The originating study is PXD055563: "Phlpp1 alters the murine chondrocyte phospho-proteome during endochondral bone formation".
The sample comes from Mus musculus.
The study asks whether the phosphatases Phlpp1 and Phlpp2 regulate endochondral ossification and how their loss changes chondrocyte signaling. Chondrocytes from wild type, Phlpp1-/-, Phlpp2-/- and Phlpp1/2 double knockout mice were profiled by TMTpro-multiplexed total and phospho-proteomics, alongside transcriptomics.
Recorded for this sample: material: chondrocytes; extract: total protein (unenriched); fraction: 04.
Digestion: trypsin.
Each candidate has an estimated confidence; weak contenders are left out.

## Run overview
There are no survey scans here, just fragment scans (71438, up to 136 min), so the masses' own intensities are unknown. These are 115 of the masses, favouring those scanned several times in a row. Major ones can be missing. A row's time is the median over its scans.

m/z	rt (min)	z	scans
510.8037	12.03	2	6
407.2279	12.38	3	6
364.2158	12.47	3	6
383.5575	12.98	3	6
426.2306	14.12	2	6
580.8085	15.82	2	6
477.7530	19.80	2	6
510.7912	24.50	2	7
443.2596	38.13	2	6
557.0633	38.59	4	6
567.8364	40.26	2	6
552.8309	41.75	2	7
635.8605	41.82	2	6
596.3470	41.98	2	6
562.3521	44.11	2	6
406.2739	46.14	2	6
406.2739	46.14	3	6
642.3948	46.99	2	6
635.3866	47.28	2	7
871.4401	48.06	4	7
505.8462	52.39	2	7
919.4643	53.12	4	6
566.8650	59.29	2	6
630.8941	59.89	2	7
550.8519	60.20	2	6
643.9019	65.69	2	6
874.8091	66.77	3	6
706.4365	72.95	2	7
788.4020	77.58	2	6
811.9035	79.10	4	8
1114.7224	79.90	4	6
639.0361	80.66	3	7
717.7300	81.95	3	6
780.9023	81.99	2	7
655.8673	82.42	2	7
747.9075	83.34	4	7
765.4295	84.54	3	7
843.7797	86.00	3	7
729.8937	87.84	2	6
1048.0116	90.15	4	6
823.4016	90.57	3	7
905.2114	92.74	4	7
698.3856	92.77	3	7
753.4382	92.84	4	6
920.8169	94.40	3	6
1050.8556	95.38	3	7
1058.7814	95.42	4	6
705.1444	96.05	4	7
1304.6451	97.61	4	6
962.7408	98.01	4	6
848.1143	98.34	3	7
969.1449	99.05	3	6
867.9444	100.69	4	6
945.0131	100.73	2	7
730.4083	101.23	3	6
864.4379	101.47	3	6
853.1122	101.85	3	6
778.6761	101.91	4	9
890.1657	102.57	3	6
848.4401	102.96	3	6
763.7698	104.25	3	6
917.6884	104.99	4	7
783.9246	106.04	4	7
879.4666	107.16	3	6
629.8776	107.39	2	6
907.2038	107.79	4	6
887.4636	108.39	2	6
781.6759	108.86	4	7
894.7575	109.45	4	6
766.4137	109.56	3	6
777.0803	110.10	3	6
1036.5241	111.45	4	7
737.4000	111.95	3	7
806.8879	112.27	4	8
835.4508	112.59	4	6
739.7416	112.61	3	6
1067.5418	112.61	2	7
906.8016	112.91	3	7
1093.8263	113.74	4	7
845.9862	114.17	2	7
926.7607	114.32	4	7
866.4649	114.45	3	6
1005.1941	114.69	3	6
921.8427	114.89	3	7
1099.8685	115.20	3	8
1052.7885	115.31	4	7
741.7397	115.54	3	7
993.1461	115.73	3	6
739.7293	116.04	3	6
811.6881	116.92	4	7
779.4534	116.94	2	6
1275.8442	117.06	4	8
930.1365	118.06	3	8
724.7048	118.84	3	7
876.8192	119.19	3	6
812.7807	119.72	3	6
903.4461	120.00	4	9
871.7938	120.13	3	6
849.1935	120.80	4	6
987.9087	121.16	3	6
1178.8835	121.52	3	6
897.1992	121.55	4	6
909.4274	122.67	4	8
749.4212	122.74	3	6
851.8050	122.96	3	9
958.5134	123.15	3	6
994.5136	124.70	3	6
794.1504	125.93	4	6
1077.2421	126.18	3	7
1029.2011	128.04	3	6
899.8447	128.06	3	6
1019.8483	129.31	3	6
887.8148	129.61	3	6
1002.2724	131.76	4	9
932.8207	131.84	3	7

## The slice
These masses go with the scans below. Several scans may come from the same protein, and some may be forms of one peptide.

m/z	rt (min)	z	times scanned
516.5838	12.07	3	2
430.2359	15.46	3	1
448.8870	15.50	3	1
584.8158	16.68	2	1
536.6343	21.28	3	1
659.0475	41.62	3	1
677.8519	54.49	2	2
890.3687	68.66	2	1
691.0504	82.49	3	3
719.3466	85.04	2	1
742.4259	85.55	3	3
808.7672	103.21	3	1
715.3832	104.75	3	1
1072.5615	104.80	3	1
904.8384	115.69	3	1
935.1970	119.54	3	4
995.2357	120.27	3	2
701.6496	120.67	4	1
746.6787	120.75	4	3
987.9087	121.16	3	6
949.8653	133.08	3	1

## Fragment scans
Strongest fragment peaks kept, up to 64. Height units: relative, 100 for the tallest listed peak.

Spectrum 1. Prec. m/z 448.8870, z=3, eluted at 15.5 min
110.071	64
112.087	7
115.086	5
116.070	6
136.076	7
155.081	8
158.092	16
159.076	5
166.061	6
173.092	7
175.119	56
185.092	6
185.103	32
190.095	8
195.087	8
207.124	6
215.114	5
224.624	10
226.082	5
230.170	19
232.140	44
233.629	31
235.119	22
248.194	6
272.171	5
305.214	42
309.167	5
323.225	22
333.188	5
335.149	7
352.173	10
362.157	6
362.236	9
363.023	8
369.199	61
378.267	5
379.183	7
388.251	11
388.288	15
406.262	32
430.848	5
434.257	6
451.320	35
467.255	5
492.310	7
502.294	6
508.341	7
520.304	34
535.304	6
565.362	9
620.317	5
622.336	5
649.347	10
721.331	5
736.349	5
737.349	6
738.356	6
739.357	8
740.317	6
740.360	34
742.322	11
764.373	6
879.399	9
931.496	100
Annotation: 110.07 imm(H), 369.20 y3, 175.12 y1, 232.14 y2, 305.21 tag ion, 520.30 b2, 406.26 b1, 185.10 y3++, 233.63 y4++, 235.12 internal-PH, 158.09 y1-NH3, 352.17 y3-NH3, 649.35 b3, 879.40 b5, 195.09 internal-HG, 112.09 imm(R-NH3), 492.31 a2, 764.37 b4, 502.29 b2-H2O, 207.12 internal-PH-CO, 215.11 y2-NH3, 378.27 a1
Possible identities:
1. (+304.21)-TNEDDPHGR - very strong
Source protein: X-ray repair cross-complementing protein 6 (Xrcc6, P23475)

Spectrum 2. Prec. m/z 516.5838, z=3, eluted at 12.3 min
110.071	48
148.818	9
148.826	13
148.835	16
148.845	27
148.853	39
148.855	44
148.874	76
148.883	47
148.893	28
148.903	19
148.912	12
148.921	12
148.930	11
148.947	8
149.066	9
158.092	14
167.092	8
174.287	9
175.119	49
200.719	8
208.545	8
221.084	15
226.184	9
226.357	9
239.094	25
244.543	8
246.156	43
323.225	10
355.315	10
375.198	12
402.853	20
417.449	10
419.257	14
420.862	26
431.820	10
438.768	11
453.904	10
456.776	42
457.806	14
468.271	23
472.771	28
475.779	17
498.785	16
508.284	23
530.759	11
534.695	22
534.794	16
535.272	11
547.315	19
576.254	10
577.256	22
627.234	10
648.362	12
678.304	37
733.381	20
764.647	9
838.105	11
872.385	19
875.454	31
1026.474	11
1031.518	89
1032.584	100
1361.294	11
Annotation: 175.12 y1, 110.07 imm(H), 246.16 y2, 678.30 y6, 577.26 y5, 733.38 b4, 872.39 y8, 547.32 b2, 419.26 b1, 158.09 y1-NH3, 648.36 a3, 375.20 y3
Possible identities:
1. (+304.21)-NQEGHTSDEAR - very strong
Source protein: NFX1-type zinc finger-containing protein 1 (Znfx1, Q8R151)

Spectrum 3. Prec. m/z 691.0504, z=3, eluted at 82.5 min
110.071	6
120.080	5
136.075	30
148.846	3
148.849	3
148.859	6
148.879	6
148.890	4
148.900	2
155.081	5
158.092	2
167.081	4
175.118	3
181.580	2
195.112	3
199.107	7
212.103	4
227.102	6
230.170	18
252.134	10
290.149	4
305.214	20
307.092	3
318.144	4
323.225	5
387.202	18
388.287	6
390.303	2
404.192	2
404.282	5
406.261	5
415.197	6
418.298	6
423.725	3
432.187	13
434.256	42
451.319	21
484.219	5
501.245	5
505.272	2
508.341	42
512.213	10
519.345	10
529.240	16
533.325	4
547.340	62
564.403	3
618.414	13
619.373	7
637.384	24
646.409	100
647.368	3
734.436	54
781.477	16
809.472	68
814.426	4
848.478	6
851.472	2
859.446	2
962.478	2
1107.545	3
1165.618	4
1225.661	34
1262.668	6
Annotation: 646.41 b3, 809.47 b4, 547.34 b2, 734.44 y4, 508.34 y2, 434.26 b1, 136.08 imm(Y), 637.38 y3, 451.32 y1, 305.21 tag ion, 529.24 internal-PPGYN, 781.48 a4, 618.41 a3, 432.19 internal-PGYN, 252.13 internal-PPG, 519.35 a2, 199.11 internal-PE-CO, 619.37 y3-H2O, 848.48 y5, 1262.67 y9, 227.10 internal-PE, 415.20 internal-YPPG, 406.26 a1, 155.08 internal-PG, 318.14 internal-PGY, 212.10 internal-NP, 1165.62 y8, 195.11 internal-PP
Possible identities:
1. (+304.21)-ELVYPPGYNPEGK(+304.21) - very strong
Source protein: X-ray repair cross-complementing protein 6 (Xrcc6, P23475)

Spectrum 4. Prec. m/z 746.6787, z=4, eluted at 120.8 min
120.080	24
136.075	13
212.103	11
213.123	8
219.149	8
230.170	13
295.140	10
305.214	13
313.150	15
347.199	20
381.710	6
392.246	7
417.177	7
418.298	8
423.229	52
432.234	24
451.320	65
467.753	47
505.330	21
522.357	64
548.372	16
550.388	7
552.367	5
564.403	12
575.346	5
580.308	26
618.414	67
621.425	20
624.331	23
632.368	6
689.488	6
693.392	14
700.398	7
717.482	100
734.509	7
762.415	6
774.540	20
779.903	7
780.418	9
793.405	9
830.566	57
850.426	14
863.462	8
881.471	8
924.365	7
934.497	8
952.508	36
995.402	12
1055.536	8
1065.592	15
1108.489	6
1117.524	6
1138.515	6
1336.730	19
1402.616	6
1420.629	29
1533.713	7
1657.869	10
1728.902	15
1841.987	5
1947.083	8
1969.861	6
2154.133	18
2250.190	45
Annotation: 717.48 b4, 618.41 b3, 451.32 y1, 522.36 y2, 830.57 b5, 2250.19 b19, 505.33 b2, 621.43 y3, 2154.13 y18, 313.15 internal-PNT, 1728.90 y14, 305.21 tag ion, 212.10 internal-PN, 295.14 internal-PNT-H2O, 1657.87 y13, 1947.08 b16, 392.25 b1, 779.90 y12++, 734.51 y4, 689.49 a4, 1841.99 y15
Possible identities:
1. (+304.21)-SLLVIPNTLAVNAAQDSTDLVAK(+304.21), carrying a sodium ion in place of a proton (+21.982 Da) at an undetermined site - strong
Source protein: T-complex protein 1 subunit alpha (Tcp1, P11983)

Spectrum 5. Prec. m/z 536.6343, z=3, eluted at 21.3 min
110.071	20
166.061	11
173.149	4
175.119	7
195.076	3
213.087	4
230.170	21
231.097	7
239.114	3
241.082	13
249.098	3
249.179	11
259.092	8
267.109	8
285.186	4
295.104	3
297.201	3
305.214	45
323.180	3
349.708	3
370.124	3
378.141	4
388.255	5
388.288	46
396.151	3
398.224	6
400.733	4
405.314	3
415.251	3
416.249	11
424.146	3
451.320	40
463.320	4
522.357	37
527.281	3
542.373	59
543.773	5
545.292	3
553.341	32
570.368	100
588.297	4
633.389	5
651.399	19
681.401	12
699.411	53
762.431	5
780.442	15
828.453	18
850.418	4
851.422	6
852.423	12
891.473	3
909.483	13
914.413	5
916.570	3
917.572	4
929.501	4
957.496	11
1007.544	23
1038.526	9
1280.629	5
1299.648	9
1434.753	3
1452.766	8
Annotation: 570.37 b2, 542.37 a2, 699.41 b3, 305.21 tag ion, 451.32 y1, 522.36 y2, 553.34 b2-NH3, 110.07 imm(H), 651.40 y3, 828.45 b4, 780.44 y4, 909.48 y5, 241.08 internal-EE-H2O, 681.40 b3-H2O, 957.50 b5, 1038.53 y6, 267.11 internal-HE, 259.09 internal-EE, 231.10 internal-EE-CO, 633.39 y3-H2O, 762.43 y4-H2O, 543.77 b6++, 929.50 a5, 378.14 internal-HEE-H2O, 588.30 y7++, 405.31 a1, 239.11 internal-HE-CO, 891.47 y5-H2O, 249.10 internal-HE-H2O, 396.15 internal-HEE
Possible identities:
1. K(+304.21)HEEEEAK(+304.21) - strong
Source protein: Proteasome subunit alpha type-4 (Psma4, Q9R1P0)

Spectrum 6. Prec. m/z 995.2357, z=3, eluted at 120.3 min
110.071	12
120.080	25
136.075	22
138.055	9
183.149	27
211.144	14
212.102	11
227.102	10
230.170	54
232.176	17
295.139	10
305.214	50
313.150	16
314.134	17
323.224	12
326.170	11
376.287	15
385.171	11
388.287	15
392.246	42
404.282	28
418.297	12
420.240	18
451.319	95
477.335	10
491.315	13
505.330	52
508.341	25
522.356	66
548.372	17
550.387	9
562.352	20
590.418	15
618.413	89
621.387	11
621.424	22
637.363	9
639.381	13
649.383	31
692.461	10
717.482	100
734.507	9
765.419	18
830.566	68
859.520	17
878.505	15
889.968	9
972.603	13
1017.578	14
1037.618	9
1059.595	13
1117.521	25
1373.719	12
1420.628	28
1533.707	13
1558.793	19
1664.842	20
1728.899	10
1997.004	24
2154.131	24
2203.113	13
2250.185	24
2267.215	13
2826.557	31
The same neutral mass as scan 4, at another charge and at about the same time. A modification may sit on another residue here, which would move the fragments between the two sites. Recurring here: that scan's b5, b19, y1, y2, y3, y4, y14 and y18.
Annotation: 717.48 b4, 451.32 y1, 618.41 b3, 830.57 b5, 522.36 y2, 505.33 b2, 305.21 tag ion, 392.25 b1, 183.15 internal-IP-CO, 2154.13 y18, 2250.19 b19, 621.42 y3, 1558.79 y12, 313.15 internal-PNT, 590.42 a3, 211.14 internal-IP, 2267.22 y19, 1059.60 y7, 1373.72 y10, 212.10 internal-PN, 477.34 a2, 295.14 internal-PNT-H2O, 1728.90 y14, 734.51 y4
Possible identities:
1. (+304.21)-SLLVIPNTLAVNAAQDSTDLVAK(+304.21), carrying a sodium ion in place of a proton (+21.982 Da) at an undetermined site - strong
Source protein: T-complex protein 1 subunit alpha (Tcp1, P11983)

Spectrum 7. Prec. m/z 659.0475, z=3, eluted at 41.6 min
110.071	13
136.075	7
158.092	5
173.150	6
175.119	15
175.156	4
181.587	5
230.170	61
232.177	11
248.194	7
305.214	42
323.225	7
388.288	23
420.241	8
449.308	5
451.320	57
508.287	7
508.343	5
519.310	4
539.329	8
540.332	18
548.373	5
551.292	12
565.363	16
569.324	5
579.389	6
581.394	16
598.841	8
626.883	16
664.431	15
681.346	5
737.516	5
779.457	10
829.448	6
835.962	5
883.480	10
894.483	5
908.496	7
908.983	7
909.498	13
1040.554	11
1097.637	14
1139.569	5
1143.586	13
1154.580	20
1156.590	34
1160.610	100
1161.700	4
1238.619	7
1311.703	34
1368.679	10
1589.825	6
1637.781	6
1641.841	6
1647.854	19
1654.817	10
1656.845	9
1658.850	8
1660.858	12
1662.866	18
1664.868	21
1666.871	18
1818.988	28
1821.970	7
Annotation: 451.32 y1, 305.21 tag ion, 1311.70 b6, 565.36 y2, 664.43 y3, 779.46 y4, 598.84 b5++, 1238.62 y8, 894.48 y5, 737.52 b1
Possible identities:
1. (+304.21)-K(+304.21)TNEDDVNK(+304.21) - very strong
Source protein: Uncharacterized protein KIAA1143 homolog (Q8K039)

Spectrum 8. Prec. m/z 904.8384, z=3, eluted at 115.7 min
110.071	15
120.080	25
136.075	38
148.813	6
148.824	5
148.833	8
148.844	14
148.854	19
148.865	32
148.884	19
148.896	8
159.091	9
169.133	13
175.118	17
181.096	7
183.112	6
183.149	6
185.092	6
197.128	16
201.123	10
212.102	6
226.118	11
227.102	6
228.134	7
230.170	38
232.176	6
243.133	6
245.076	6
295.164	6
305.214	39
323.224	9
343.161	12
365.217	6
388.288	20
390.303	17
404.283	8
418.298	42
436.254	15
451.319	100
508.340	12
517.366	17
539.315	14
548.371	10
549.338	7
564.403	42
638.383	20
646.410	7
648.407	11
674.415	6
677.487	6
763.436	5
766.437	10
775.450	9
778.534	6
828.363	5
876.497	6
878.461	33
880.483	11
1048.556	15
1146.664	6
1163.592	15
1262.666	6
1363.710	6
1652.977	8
Annotation: 451.32 y1, 564.40 y2, 305.21 tag ion, 878.46 b5, 1163.59 b8, 1048.56 b7, 436.25 b1, 648.41 b3, 549.34 b2, 778.53 y4, 677.49 y3, 1262.67 b9, 1363.71 b10, 763.44 b4
Possible identities:
1. (+304.21)-MLVDDIGDVTITNDGATILK(+304.21) - very strong
Source protein: T-complex protein 1 subunit alpha (Tcp1, P11983)

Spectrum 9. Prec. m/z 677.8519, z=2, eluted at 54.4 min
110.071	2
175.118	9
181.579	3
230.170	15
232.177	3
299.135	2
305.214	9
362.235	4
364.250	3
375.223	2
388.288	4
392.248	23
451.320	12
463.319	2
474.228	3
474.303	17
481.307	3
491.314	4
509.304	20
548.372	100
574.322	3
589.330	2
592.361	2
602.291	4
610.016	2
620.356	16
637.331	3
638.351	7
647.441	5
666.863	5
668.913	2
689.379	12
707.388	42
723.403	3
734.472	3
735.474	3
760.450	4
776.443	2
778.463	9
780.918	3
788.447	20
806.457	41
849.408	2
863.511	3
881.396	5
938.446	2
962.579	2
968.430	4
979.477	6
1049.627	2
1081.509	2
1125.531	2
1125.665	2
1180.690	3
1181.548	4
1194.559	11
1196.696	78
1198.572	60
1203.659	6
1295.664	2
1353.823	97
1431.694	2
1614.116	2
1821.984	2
Annotation: 392.25 b1, 474.30 y4, 175.12 y1, 305.21 tag ion, 881.40 b5, 968.43 b6, 364.25 a1, 637.33 b3, 849.41 y7, 1081.51 b7, 589.33 y5
Possible identities:
1. (+304.21)-SNMEDSIVR - strong
Source protein: Cullin-5 (Cul5, Q9D5V5)

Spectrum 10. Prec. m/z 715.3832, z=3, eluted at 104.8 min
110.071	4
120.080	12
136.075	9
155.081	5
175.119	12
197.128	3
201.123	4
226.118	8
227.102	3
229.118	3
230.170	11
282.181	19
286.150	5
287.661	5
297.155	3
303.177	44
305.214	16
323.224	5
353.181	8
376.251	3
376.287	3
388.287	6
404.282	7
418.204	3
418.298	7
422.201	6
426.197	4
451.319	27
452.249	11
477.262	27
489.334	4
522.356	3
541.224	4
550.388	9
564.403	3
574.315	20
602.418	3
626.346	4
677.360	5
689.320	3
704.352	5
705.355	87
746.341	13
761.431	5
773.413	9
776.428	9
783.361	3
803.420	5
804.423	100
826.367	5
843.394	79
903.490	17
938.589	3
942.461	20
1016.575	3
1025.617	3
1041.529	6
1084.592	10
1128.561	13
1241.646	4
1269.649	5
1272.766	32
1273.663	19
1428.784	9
Annotation: 804.42 b5, 705.36 b4, 843.39 y8, 303.18 y2, 477.26 b2, 942.46 y9, 574.32 b3, 903.49 b6, 305.21 tag ion, 1128.56 y11, 746.34 y7, 175.12 y1, 776.43 a5, 226.12 internal-PGA, 422.20 y8++, 1041.53 y10, 826.37 y8-NH3, 155.08 internal-PG, 286.15 y2-NH3, 677.36 a4, 201.12 internal-LS, 1241.65 y12, 426.20 internal-PGAAE, 541.22 internal-PGAAED, 297.16 internal-PGAA, 689.32 y6, 197.13 internal-VP, 418.20 y3, 1016.58 b7
Possible identities:
1. (+304.21)-GDPMVVLSVVPGAAEDQR - very strong
Source protein: Thioredoxin domain-containing protein 15 (Txndc15, Q6P6J9)

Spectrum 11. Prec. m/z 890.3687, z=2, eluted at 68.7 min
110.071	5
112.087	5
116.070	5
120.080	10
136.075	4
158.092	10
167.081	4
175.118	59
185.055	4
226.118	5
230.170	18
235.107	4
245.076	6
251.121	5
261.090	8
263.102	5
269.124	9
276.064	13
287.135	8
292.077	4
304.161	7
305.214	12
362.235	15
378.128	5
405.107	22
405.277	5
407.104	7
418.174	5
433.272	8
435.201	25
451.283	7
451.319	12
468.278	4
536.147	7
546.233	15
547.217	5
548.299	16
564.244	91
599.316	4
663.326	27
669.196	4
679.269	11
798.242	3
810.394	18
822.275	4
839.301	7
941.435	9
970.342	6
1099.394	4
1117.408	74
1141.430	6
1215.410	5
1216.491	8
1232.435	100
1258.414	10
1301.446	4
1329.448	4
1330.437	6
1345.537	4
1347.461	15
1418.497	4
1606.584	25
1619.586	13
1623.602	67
Annotation: 1232.44 y9, 564.24 y4, 1117.41 y8, 175.12 y1, 663.33 b4, 435.20 y3, 405.11 internal-C(+57.02)DE, 810.39 b5, 548.30 b3, 362.24 b1, 1347.46 y10, 546.23 y4-H2O, 276.06 internal-C(+57.02)D, 305.21 tag ion, 679.27 y5, 158.09 y1-NH3, 120.08 imm(F), 941.44 b6, 1216.49 b8, 261.09 internal-EM, 287.14 y2-NH3, 433.27 b2, 407.10 internal-MC(+57.02)D, 839.30 y6, 304.16 y2, 536.15 internal-MC(+57.02)DE, 1330.44 y10-NH3, 970.34 y7, 245.08 internal-DE, 378.13 internal-N(+0.98)DF, 405.28 a2, 1215.41 y9-NH3, 418.17 y3-NH3, 547.22 y4-NH3, 112.09 imm(R-NH3), 263.10 internal-DF, 292.08 internal-MC(+57.02), 235.11 internal-DF-CO, 1418.50 y11, 822.28 y6-NH3, 1345.54 b9, 1099.39 y8-H2O, 1329.45 y10-H2O
Possible identities:
1. (+304.21)-GAN(+0.98)DFMC(+57.02)DEMER - very strong
Source protein: T-complex protein 1 subunit alpha (Tcp1, P11983)

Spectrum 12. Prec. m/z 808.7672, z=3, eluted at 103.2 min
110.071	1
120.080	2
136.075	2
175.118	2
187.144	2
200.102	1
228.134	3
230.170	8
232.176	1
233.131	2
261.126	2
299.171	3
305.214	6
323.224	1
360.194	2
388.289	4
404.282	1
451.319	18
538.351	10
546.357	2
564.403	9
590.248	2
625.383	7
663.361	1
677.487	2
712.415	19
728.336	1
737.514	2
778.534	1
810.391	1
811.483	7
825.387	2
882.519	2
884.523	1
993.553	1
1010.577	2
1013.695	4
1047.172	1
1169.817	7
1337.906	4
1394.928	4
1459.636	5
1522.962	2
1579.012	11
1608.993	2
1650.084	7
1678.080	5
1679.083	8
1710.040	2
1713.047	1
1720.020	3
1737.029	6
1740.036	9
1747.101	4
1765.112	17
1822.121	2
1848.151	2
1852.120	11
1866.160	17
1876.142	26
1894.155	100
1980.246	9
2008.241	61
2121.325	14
Compared with scan 8, this peptide measures about 288.21 Da lighter. The peaks in common include that scan's y1, y2, y3 and y4. Shifted by that mass: scan 8's b2 to 261.13, b3 to 360.19, b5 to 590.25.
Annotation: 451.32 y1, 564.40 y2, 305.21 tag ion, 360.19 b3, 261.13 b2, 233.13 a2, 590.25 b5, 677.49 y3, 778.53 y4
Possible identities:
1. M(+15.99)LVDDIGDVTITNDGATILK(+304.21) - strong
Source protein: T-complex protein 1 subunit alpha (Tcp1, P11983)

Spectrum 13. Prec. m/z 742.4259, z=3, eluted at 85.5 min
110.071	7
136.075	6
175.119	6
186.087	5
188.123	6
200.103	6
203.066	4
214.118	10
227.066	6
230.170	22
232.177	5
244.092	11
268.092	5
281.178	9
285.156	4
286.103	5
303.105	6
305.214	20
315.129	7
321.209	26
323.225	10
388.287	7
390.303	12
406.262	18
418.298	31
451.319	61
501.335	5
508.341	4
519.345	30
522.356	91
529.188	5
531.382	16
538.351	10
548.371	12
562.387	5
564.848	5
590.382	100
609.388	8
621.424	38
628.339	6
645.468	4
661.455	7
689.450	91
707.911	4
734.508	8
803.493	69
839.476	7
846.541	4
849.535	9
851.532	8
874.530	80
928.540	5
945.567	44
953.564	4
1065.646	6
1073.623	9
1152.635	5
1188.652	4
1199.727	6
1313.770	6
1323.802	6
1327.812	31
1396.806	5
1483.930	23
Relative to scan 6, the neutral mass is about 758.43 Da lighter. Recurring here: scan 6's y1, y2, y3 and y4.
Annotation: 590.38 b3, 689.45 b4, 522.36 y2, 874.53 b6, 803.49 b5, 451.32 y1, 945.57 b7, 621.42 y3, 519.35 b2, 305.21 tag ion, 406.26 b1, 244.09 internal-QD, 214.12 internal-VN, 1073.62 b8, 849.54 y5, 734.51 y4, 661.46 a4, 315.13 internal-AQD, 200.10 internal-AQ, 186.09 internal-NA, 1152.64 y8, 562.39 a3, 501.34 b2-H2O, 928.54 b7-NH3, 1188.65 b9, 846.54 a6, 285.16 internal-AVN, 203.07 internal-DS
Possible identities:
1. (+304.21)-TLAVNAAQDSTDLVAK(+304.21) - very strong
Source protein: T-complex protein 1 subunit alpha (Tcp1, P11983)

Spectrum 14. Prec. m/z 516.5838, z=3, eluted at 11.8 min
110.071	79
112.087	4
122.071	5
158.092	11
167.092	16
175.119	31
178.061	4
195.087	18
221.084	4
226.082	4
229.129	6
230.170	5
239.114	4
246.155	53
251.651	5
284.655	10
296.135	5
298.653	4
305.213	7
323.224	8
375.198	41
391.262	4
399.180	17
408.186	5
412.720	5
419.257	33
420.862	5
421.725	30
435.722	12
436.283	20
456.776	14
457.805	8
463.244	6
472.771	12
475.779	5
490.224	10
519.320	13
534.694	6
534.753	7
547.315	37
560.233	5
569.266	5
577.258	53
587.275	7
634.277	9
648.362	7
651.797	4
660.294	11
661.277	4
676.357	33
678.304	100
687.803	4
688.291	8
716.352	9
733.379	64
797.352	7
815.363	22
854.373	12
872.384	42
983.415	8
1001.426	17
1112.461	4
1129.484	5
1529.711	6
Same precursor as scan 2. The peaks in common include that scan's b2, b4, y1, y2, y3, y5, y6 and y8.
Annotation: 678.30 y6, 110.07 imm(H), 733.38 b4, 246.16 y2, 577.26 y5, 872.38 y8, 375.20 y3, 547.32 b2, 676.36 b3, 419.26 b1, 175.12 y1, 815.36 y7, 195.09 internal-GH, 1001.43 y9, 399.18 y7-H2O++, 167.09 internal-GH-CO, 519.32 a2, 435.72 b5++, 854.37 y8-H2O, 158.09 y1-NH3, 660.29 y6-H2O, 490.22 y4, 716.35 b4-NH3, 983.42 y9-H2O, 648.36 a3, 797.35 y7-H2O, 305.21 tag ion, 587.28 b8++, 229.13 y2-NH3, 1129.48 y10, 408.19 y7++, 560.23 y5-NH3, 296.14 internal-GHT, 112.09 imm(R-NH3), 651.80 b9++, 661.28 y6-NH3, 1112.46 y10-NH3, 391.26 a1, 239.11 internal-HT
Possible identities:
1. (+304.21)-NQEGHTSDEAR - very strong
Source protein: NFX1-type zinc finger-containing protein 1 (Znfx1, Q8R151)

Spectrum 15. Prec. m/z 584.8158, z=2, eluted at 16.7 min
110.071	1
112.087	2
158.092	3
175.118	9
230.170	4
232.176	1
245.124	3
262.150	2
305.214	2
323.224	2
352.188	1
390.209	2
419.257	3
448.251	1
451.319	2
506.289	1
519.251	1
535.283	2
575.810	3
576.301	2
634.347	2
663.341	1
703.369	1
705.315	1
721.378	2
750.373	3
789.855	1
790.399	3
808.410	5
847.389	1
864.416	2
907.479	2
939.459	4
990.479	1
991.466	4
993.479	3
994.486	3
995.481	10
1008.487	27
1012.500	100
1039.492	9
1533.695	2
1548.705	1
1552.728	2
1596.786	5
Annotation: 175.12 y1, 808.41 b5, 575.81 prec-H2O++, 750.37 y7, 158.09 y1-NH3, 245.12 y2-NH3, 790.40 b5-H2O, 419.26 b1, 305.21 tag ion, 262.15 y2, 721.38 b4, 576.30 prec-NH3++, 634.35 b3, 112.09 imm(R-NH3), 907.48 b6, 535.28 y5, 448.25 y4, 663.34 y6, 506.29 b2, 703.37 b4-H2O
Possible identities:
1. (+304.21)-NSQSSVSR - very strong
Source protein: HAUS augmin-like complex, subunit 6 (Haus6, Q6NV99)

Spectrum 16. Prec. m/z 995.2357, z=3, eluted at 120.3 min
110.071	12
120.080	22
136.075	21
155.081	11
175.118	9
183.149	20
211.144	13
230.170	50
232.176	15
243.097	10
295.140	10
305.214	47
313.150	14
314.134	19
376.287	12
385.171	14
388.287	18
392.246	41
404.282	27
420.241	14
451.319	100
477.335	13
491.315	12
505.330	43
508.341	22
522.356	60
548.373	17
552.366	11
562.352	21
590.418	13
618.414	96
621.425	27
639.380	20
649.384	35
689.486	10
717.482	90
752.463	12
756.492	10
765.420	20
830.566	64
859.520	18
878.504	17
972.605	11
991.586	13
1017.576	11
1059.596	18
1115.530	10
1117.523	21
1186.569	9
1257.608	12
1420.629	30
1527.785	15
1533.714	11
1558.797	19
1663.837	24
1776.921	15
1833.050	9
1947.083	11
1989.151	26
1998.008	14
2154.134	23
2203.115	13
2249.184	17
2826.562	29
Annotation: 451.32 y1, 618.41 b3, 717.48 b4, 830.57 b5, 522.36 y2, 305.21 tag ion, 505.33 b2, 392.25 b1, 621.43 y3, 2154.13 y18, 183.15 internal-IP-CO, 1558.80 y12, 313.15 internal-PNT, 590.42 a3, 477.34 a2, 211.14 internal-IP, 1947.08 b16, 295.14 internal-PNT-H2O, 689.49 a4
Possible identities:
1. (+304.21)-SLLVIPNTLAVNAAQDSTDLVAK(+304.21) with a sodium ion in place of a proton (+21.982 Da); the site is not settled - weak
Source protein: T-complex protein 1 subunit alpha (Tcp1, P11983), if the peptide is right

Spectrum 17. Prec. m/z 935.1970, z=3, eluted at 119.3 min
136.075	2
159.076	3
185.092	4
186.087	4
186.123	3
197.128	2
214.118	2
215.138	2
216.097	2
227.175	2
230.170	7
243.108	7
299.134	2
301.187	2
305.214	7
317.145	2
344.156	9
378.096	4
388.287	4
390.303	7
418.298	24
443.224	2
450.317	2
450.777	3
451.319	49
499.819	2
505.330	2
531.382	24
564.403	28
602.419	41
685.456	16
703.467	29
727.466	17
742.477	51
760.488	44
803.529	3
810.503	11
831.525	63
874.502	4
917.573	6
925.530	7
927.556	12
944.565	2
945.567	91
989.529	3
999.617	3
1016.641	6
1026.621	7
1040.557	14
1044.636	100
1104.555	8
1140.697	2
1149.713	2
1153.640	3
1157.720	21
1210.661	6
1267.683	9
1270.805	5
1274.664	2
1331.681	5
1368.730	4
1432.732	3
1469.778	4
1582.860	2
Annotation: 1044.64 b8, 945.57 b7, 831.53 b6, 742.48 b5-H2O, 451.32 y1, 760.49 b5, 602.42 b3, 703.47 b4, 564.40 y2, 418.30 b1, 531.38 b2, 1157.72 b9, 727.47 y3, 685.46 b4-H2O, 1040.56 y6-CH4SO, 927.56 b7-H2O, 810.50 y4-CH4SO, 1267.68 y9-CH4SO, 344.16 internal-TGAN, 1104.56 y6, 305.21 tag ion, 925.53 y5-CH4SO, 243.11 internal-GAN, 390.30 a1, 1026.62 b8-H2O, 917.57 a7, 1210.66 y8-CH4SO, 1016.64 a8, 1270.81 b10, 1331.68 y9, 874.50 y4, 378.10 internal-DDM(+15.99), 1469.78 y11-CH4SO, 1368.73 y10-CH4SO, 186.09 internal-AN, 989.53 y5, 803.53 a6, 1153.64 y7-CH4SO, 186.12 internal-NV-CO, 1432.73 y10, 159.08 internal-TG, 136.08 imm(Y), 215.14 internal-LT, 197.13 internal-LT-H2O, 1582.86 y12-CH4SO, 1274.66 y8, 216.10 internal-TGG, 214.12 internal-NV, 317.15 internal-TTGG, 1140.70 b9-NH3, 227.18 internal-IL
Possible identities:
1. (+304.21)-ILATGANVILTTGGIDDM(+15.99)YLK(+304.21) - very strong
Source protein: T-complex protein 1 subunit alpha (Tcp1, P11983)

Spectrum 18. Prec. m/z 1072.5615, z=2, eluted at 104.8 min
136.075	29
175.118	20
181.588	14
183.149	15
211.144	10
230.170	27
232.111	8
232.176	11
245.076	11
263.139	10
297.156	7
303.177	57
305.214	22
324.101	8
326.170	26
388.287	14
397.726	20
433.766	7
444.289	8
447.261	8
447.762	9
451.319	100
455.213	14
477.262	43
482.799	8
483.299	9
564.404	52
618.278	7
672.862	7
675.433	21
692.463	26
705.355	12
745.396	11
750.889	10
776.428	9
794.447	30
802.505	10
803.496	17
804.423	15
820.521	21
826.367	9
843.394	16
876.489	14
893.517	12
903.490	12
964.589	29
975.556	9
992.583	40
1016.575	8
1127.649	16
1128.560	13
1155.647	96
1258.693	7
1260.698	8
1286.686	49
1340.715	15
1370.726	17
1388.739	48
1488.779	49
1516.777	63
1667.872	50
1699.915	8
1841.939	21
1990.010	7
Same neutral mass as scan 10, at another charge and at about the same time. Recurring here: that scan's b4, b5, b6, b7, y1, y2, y8 and y11.
Annotation: 303.18 y2, 1667.87 y16, 477.26 b2, 305.21 tag ion, 175.12 y1, 843.39 y8, 804.42 b5, 1340.72 y13, 1128.56 y11, 705.36 b4, 903.49 b6, 826.37 y8-NH3, 776.43 a5, 1016.58 b7, 618.28 y5, 297.16 internal-PGAA
Possible identities:
1. (+304.21)-GDPMVVLSVVPGAAEDQR - strong
Source protein: Thioredoxin domain-containing protein 15 (Txndc15, Q6P6J9)

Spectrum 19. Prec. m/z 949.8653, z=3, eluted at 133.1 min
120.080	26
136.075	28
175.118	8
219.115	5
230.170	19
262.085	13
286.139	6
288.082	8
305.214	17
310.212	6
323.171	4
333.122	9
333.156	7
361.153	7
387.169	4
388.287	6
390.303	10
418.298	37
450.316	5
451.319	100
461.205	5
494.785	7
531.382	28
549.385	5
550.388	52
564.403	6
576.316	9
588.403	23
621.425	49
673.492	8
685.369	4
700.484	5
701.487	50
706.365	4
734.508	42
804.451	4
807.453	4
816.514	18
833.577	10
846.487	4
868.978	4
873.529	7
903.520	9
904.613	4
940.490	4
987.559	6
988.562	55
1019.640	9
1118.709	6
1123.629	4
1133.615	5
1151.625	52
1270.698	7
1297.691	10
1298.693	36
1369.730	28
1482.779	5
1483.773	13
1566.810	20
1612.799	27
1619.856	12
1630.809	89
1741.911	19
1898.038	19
Annotation: 451.32 y1, 1630.81 b12, 988.56 b7, 550.39 y2, 1151.63 b8, 701.49 b4, 621.43 y3, 734.51 y4, 418.30 b1, 1298.69 b9, 531.38 b2, 136.08 imm(Y), 1369.73 b10, 1612.80 b12-H2O, 120.08 imm(F), 588.40 b3, 1566.81 b12-CH4SO, 816.51 b5, 305.21 tag ion, 1483.77 b11, 262.09 internal-NM(+15.99), 833.58 y5, 390.30 a1, 1019.64 y7, 333.12 internal-ANM(+15.99), 288.08 internal-N(+0.98)GD, 673.49 a4, 361.15 internal-NM(+15.99)V, 1270.70 a9, 333.16 internal-FAN, 873.53 b6, 286.14 internal-GIN(+0.98), 1118.71 y8, 1133.62 b8-H2O, 461.21 internal-M(+15.99)VVD, 904.61 y6, 1123.63 a8
Possible identities:
1. (+304.21)-IIGIN(+0.98)GDYFANM(+15.99)VVDAVLAVK(+304.21) - very strong
Source protein: T-complex protein 1 subunit alpha (Tcp1, P11983)

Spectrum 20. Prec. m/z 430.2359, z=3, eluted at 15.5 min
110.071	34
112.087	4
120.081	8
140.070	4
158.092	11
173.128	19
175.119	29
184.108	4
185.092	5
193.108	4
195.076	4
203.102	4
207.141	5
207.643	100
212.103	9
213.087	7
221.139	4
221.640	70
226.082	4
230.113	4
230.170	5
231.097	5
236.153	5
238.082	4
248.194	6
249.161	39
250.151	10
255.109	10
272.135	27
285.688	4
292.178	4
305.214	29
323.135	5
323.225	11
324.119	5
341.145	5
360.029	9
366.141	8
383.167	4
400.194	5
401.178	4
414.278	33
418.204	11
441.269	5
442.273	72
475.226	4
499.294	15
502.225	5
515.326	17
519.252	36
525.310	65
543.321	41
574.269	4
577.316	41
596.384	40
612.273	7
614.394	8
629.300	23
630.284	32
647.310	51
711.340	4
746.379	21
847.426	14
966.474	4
Annotation: 442.27 b1, 221.64 b1++, 525.31 b2-H2O, 647.31 y5, 543.32 b2, 519.25 y4, 110.07 imm(H), 414.28 a1, 630.28 y5-NH3, 305.21 tag ion, 175.12 y1, 272.14 y2-NH3, 629.30 y5-H2O, 746.38 y6, 515.33 a2, 847.43 y7, 158.09 y1-NH3, 418.20 y3, 212.10 internal-QT-H2O, 614.39 a3, 213.09 internal-TE-H2O, 400.19 y3-H2O, 502.23 y4-NH3, 231.10 internal-TE, 230.11 internal-QT, 112.09 imm(R-NH3), 203.10 internal-TE-CO, 401.18 y3-NH3
Possible identities:
1. (+304.21)-HTVQTENR - very strong
Source protein: DnaJ homolog subfamily B member 9 (Dnajb9, Q9QYI6)

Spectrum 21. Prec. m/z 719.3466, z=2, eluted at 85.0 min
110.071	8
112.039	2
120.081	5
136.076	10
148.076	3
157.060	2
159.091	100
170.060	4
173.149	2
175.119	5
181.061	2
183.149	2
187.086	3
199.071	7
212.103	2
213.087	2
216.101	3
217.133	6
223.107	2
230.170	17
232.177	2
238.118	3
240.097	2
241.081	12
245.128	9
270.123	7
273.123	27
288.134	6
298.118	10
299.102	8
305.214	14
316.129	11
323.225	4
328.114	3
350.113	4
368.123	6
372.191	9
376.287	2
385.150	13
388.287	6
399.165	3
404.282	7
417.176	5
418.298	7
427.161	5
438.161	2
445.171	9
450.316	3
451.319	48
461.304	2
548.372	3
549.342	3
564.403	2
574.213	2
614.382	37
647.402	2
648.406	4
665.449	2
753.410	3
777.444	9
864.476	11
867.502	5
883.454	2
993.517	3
Annotation: 159.09 imm(W), 451.32 y1, 614.38 y2, 305.21 tag ion, 241.08 b2-H2O, 316.13 internal-EW, 864.48 y4, 136.08 imm(Y), 298.12 internal-EW-H2O, 445.17 b3, 777.44 y3, 288.13 internal-EW-CO, 417.18 a3, 427.16 b3-H2O, 993.52 y5, 574.21 b4
Possible identities:
1. (+42.01)-SEWESYYK(+304.21) - very strong
Source protein: X-ray repair cross-complementing protein 6 (Xrcc6, P23475)

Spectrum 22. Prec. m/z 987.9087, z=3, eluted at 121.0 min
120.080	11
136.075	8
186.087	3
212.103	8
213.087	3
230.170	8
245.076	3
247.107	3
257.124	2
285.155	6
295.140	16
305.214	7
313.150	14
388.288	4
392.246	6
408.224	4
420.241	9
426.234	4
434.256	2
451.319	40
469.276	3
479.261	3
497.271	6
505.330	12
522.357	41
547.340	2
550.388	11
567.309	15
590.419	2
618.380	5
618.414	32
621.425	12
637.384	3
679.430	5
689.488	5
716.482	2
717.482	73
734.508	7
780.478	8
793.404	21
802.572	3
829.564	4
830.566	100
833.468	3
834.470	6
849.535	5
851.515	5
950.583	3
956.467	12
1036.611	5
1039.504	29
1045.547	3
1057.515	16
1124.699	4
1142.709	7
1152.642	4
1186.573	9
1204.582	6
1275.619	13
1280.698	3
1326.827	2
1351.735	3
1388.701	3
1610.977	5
Against scan 6, this peptide measures about 21.98 Da lighter. The peaks in common include that scan's b2, b3, b4, b5, y1, y2, y3 and y4. Shifted by that mass: that scan's y10 to 1351.74.
Annotation: 830.57 b5, 717.48 b4, 522.36 y2, 451.32 y1, 618.41 b3, 295.14 internal-PNT-H2O, 313.15 internal-PNT, 505.33 b2, 621.43 y3, 212.10 internal-PN, 1142.71 b8, 305.21 tag ion, 734.51 y4, 285.16 internal-AVN, 497.27 internal-PNTLA, 392.25 b1, 849.54 y5, 689.49 a4, 1610.98 b13, 426.23 internal-IPNT, 1152.64 y8, 1124.70 b8-H2O, 802.57 a5, 950.58 y6, 1351.74 y10, 1280.70 y9, 186.09 internal-NA, 590.42 a3, 1326.83 b10, 257.12 internal-NAA
Possible identities:
1. (+304.21)-SLLVIPNTLAVNAAQDSTDLVAK(+304.21) - very strong
Source protein: T-complex protein 1 subunit alpha (Tcp1, P11983)

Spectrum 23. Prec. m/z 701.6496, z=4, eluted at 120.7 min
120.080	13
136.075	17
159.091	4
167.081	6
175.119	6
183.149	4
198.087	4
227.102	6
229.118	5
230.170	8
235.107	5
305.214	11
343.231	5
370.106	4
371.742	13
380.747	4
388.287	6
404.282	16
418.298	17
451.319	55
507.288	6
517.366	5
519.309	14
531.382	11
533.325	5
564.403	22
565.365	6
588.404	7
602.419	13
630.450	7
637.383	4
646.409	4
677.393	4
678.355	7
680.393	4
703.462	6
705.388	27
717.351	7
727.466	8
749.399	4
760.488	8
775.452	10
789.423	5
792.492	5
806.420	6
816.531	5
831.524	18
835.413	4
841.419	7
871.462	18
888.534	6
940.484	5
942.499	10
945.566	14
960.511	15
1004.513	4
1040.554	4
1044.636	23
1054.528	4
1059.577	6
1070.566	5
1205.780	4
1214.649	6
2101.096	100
The same neutral mass as scan 17, at another charge. The peaks in common include that scan's b4, b5, b6, b7, b8, y1, y2 and y3.
Annotation: 2101.10 y17, 451.32 y1, 1044.64 b8, 564.40 y2, 831.52 b6, 418.30 b1, 136.08 imm(Y), 945.57 b7, 602.42 b3, 531.38 b2, 305.21 tag ion, 760.49 b5, 727.47 y3, 703.46 b4, 229.12 internal-ID, 1040.55 y6-CH4SO
Possible identities:
1. (+304.21)-ILATGANVILTTGGIDDM(+15.99)YLK(+304.21) - very strong
Source protein: T-complex protein 1 subunit alpha (Tcp1, P11983)

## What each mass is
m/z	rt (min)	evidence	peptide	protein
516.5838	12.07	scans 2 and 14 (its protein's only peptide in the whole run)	(+304.21)-NQEGHTSDEAR	Znfx1 (rests on one peptide)
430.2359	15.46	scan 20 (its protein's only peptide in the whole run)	(+304.21)-HTVQTENR	Dnajb9 (rests on one peptide)
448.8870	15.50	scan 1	(+304.21)-TNEDDPHGR	Xrcc6
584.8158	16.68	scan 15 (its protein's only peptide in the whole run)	(+304.21)-NSQSSVSR	Haus6 (rests on one peptide)
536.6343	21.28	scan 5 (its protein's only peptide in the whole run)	K(+304.21)HEEEEAK(+304.21)	Psma4 (rests on one peptide)
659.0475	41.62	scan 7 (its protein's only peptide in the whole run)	(+304.21)-K(+304.21)TNEDDVNK(+304.21)	Uncharacterized protein KIAA1143 homolog (Q8K039) (rests on one peptide)
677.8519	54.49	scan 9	(+304.21)-SNMEDSIVR	Cul5
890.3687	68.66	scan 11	(+304.21)-GAN(+0.98)DFMC(+57.02)DEMER	Tcp1
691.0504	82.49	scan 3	(+304.21)-ELVYPPGYNPEGK(+304.21)	Xrcc6
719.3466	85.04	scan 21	(+42.01)-SEWESYYK(+304.21)	Xrcc6
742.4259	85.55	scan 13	(+304.21)-TLAVNAAQDSTDLVAK(+304.21)	Tcp1
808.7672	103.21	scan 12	M(+15.99)LVDDIGDVTITNDGATILK(+304.21)	Tcp1
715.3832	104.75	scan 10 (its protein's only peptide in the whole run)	(+304.21)-GDPMVVLSVVPGAAEDQR	Txndc15 (rests on one peptide)
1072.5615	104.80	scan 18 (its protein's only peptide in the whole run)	(+304.21)-GDPMVVLSVVPGAAEDQR	Txndc15 (rests on one peptide)
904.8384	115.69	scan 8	(+304.21)-MLVDDIGDVTITNDGATILK(+304.21)	Tcp1
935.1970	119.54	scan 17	(+304.21)-ILATGANVILTTGGIDDM(+15.99)YLK(+304.21)	Tcp1
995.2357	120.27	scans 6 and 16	(+304.21)-SLLVIPNTLAVNAAQDSTDLVAK(+304.21) plus a sodium ion in place of a proton (+21.982 Da), site not determined	Tcp1
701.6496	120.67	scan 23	(+304.21)-ILATGANVILTTGGIDDM(+15.99)YLK(+304.21)	Tcp1
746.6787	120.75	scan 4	(+304.21)-SLLVIPNTLAVNAAQDSTDLVAK(+304.21) with a sodium ion in place of a proton (+21.982 Da) (unlocalised)	Tcp1
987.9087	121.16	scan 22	(+304.21)-SLLVIPNTLAVNAAQDSTDLVAK(+304.21)	Tcp1
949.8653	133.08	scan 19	(+304.21)-IIGIN(+0.98)GDYFANM(+15.99)VVDAVLAVK(+304.21)	Tcp1

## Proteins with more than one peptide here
- Scans 1, 3 and 21: 3 peptides of X-ray repair cross-complementing protein 6 (Xrcc6, P23475). These scans cover residues 2-9, 168-176 and 525-537 of its 608 residues.
- Scans 4, 6, 8, 11, 12, 13, 17, 19, 22 and 23: 6 peptides of T-complex protein 1 subunit alpha (Tcp1, P11983). These scans cover residues 44-63, 160-180, 278-298, 379-390 and 444-466 of its 556 residues. Scan 16 may belong here too.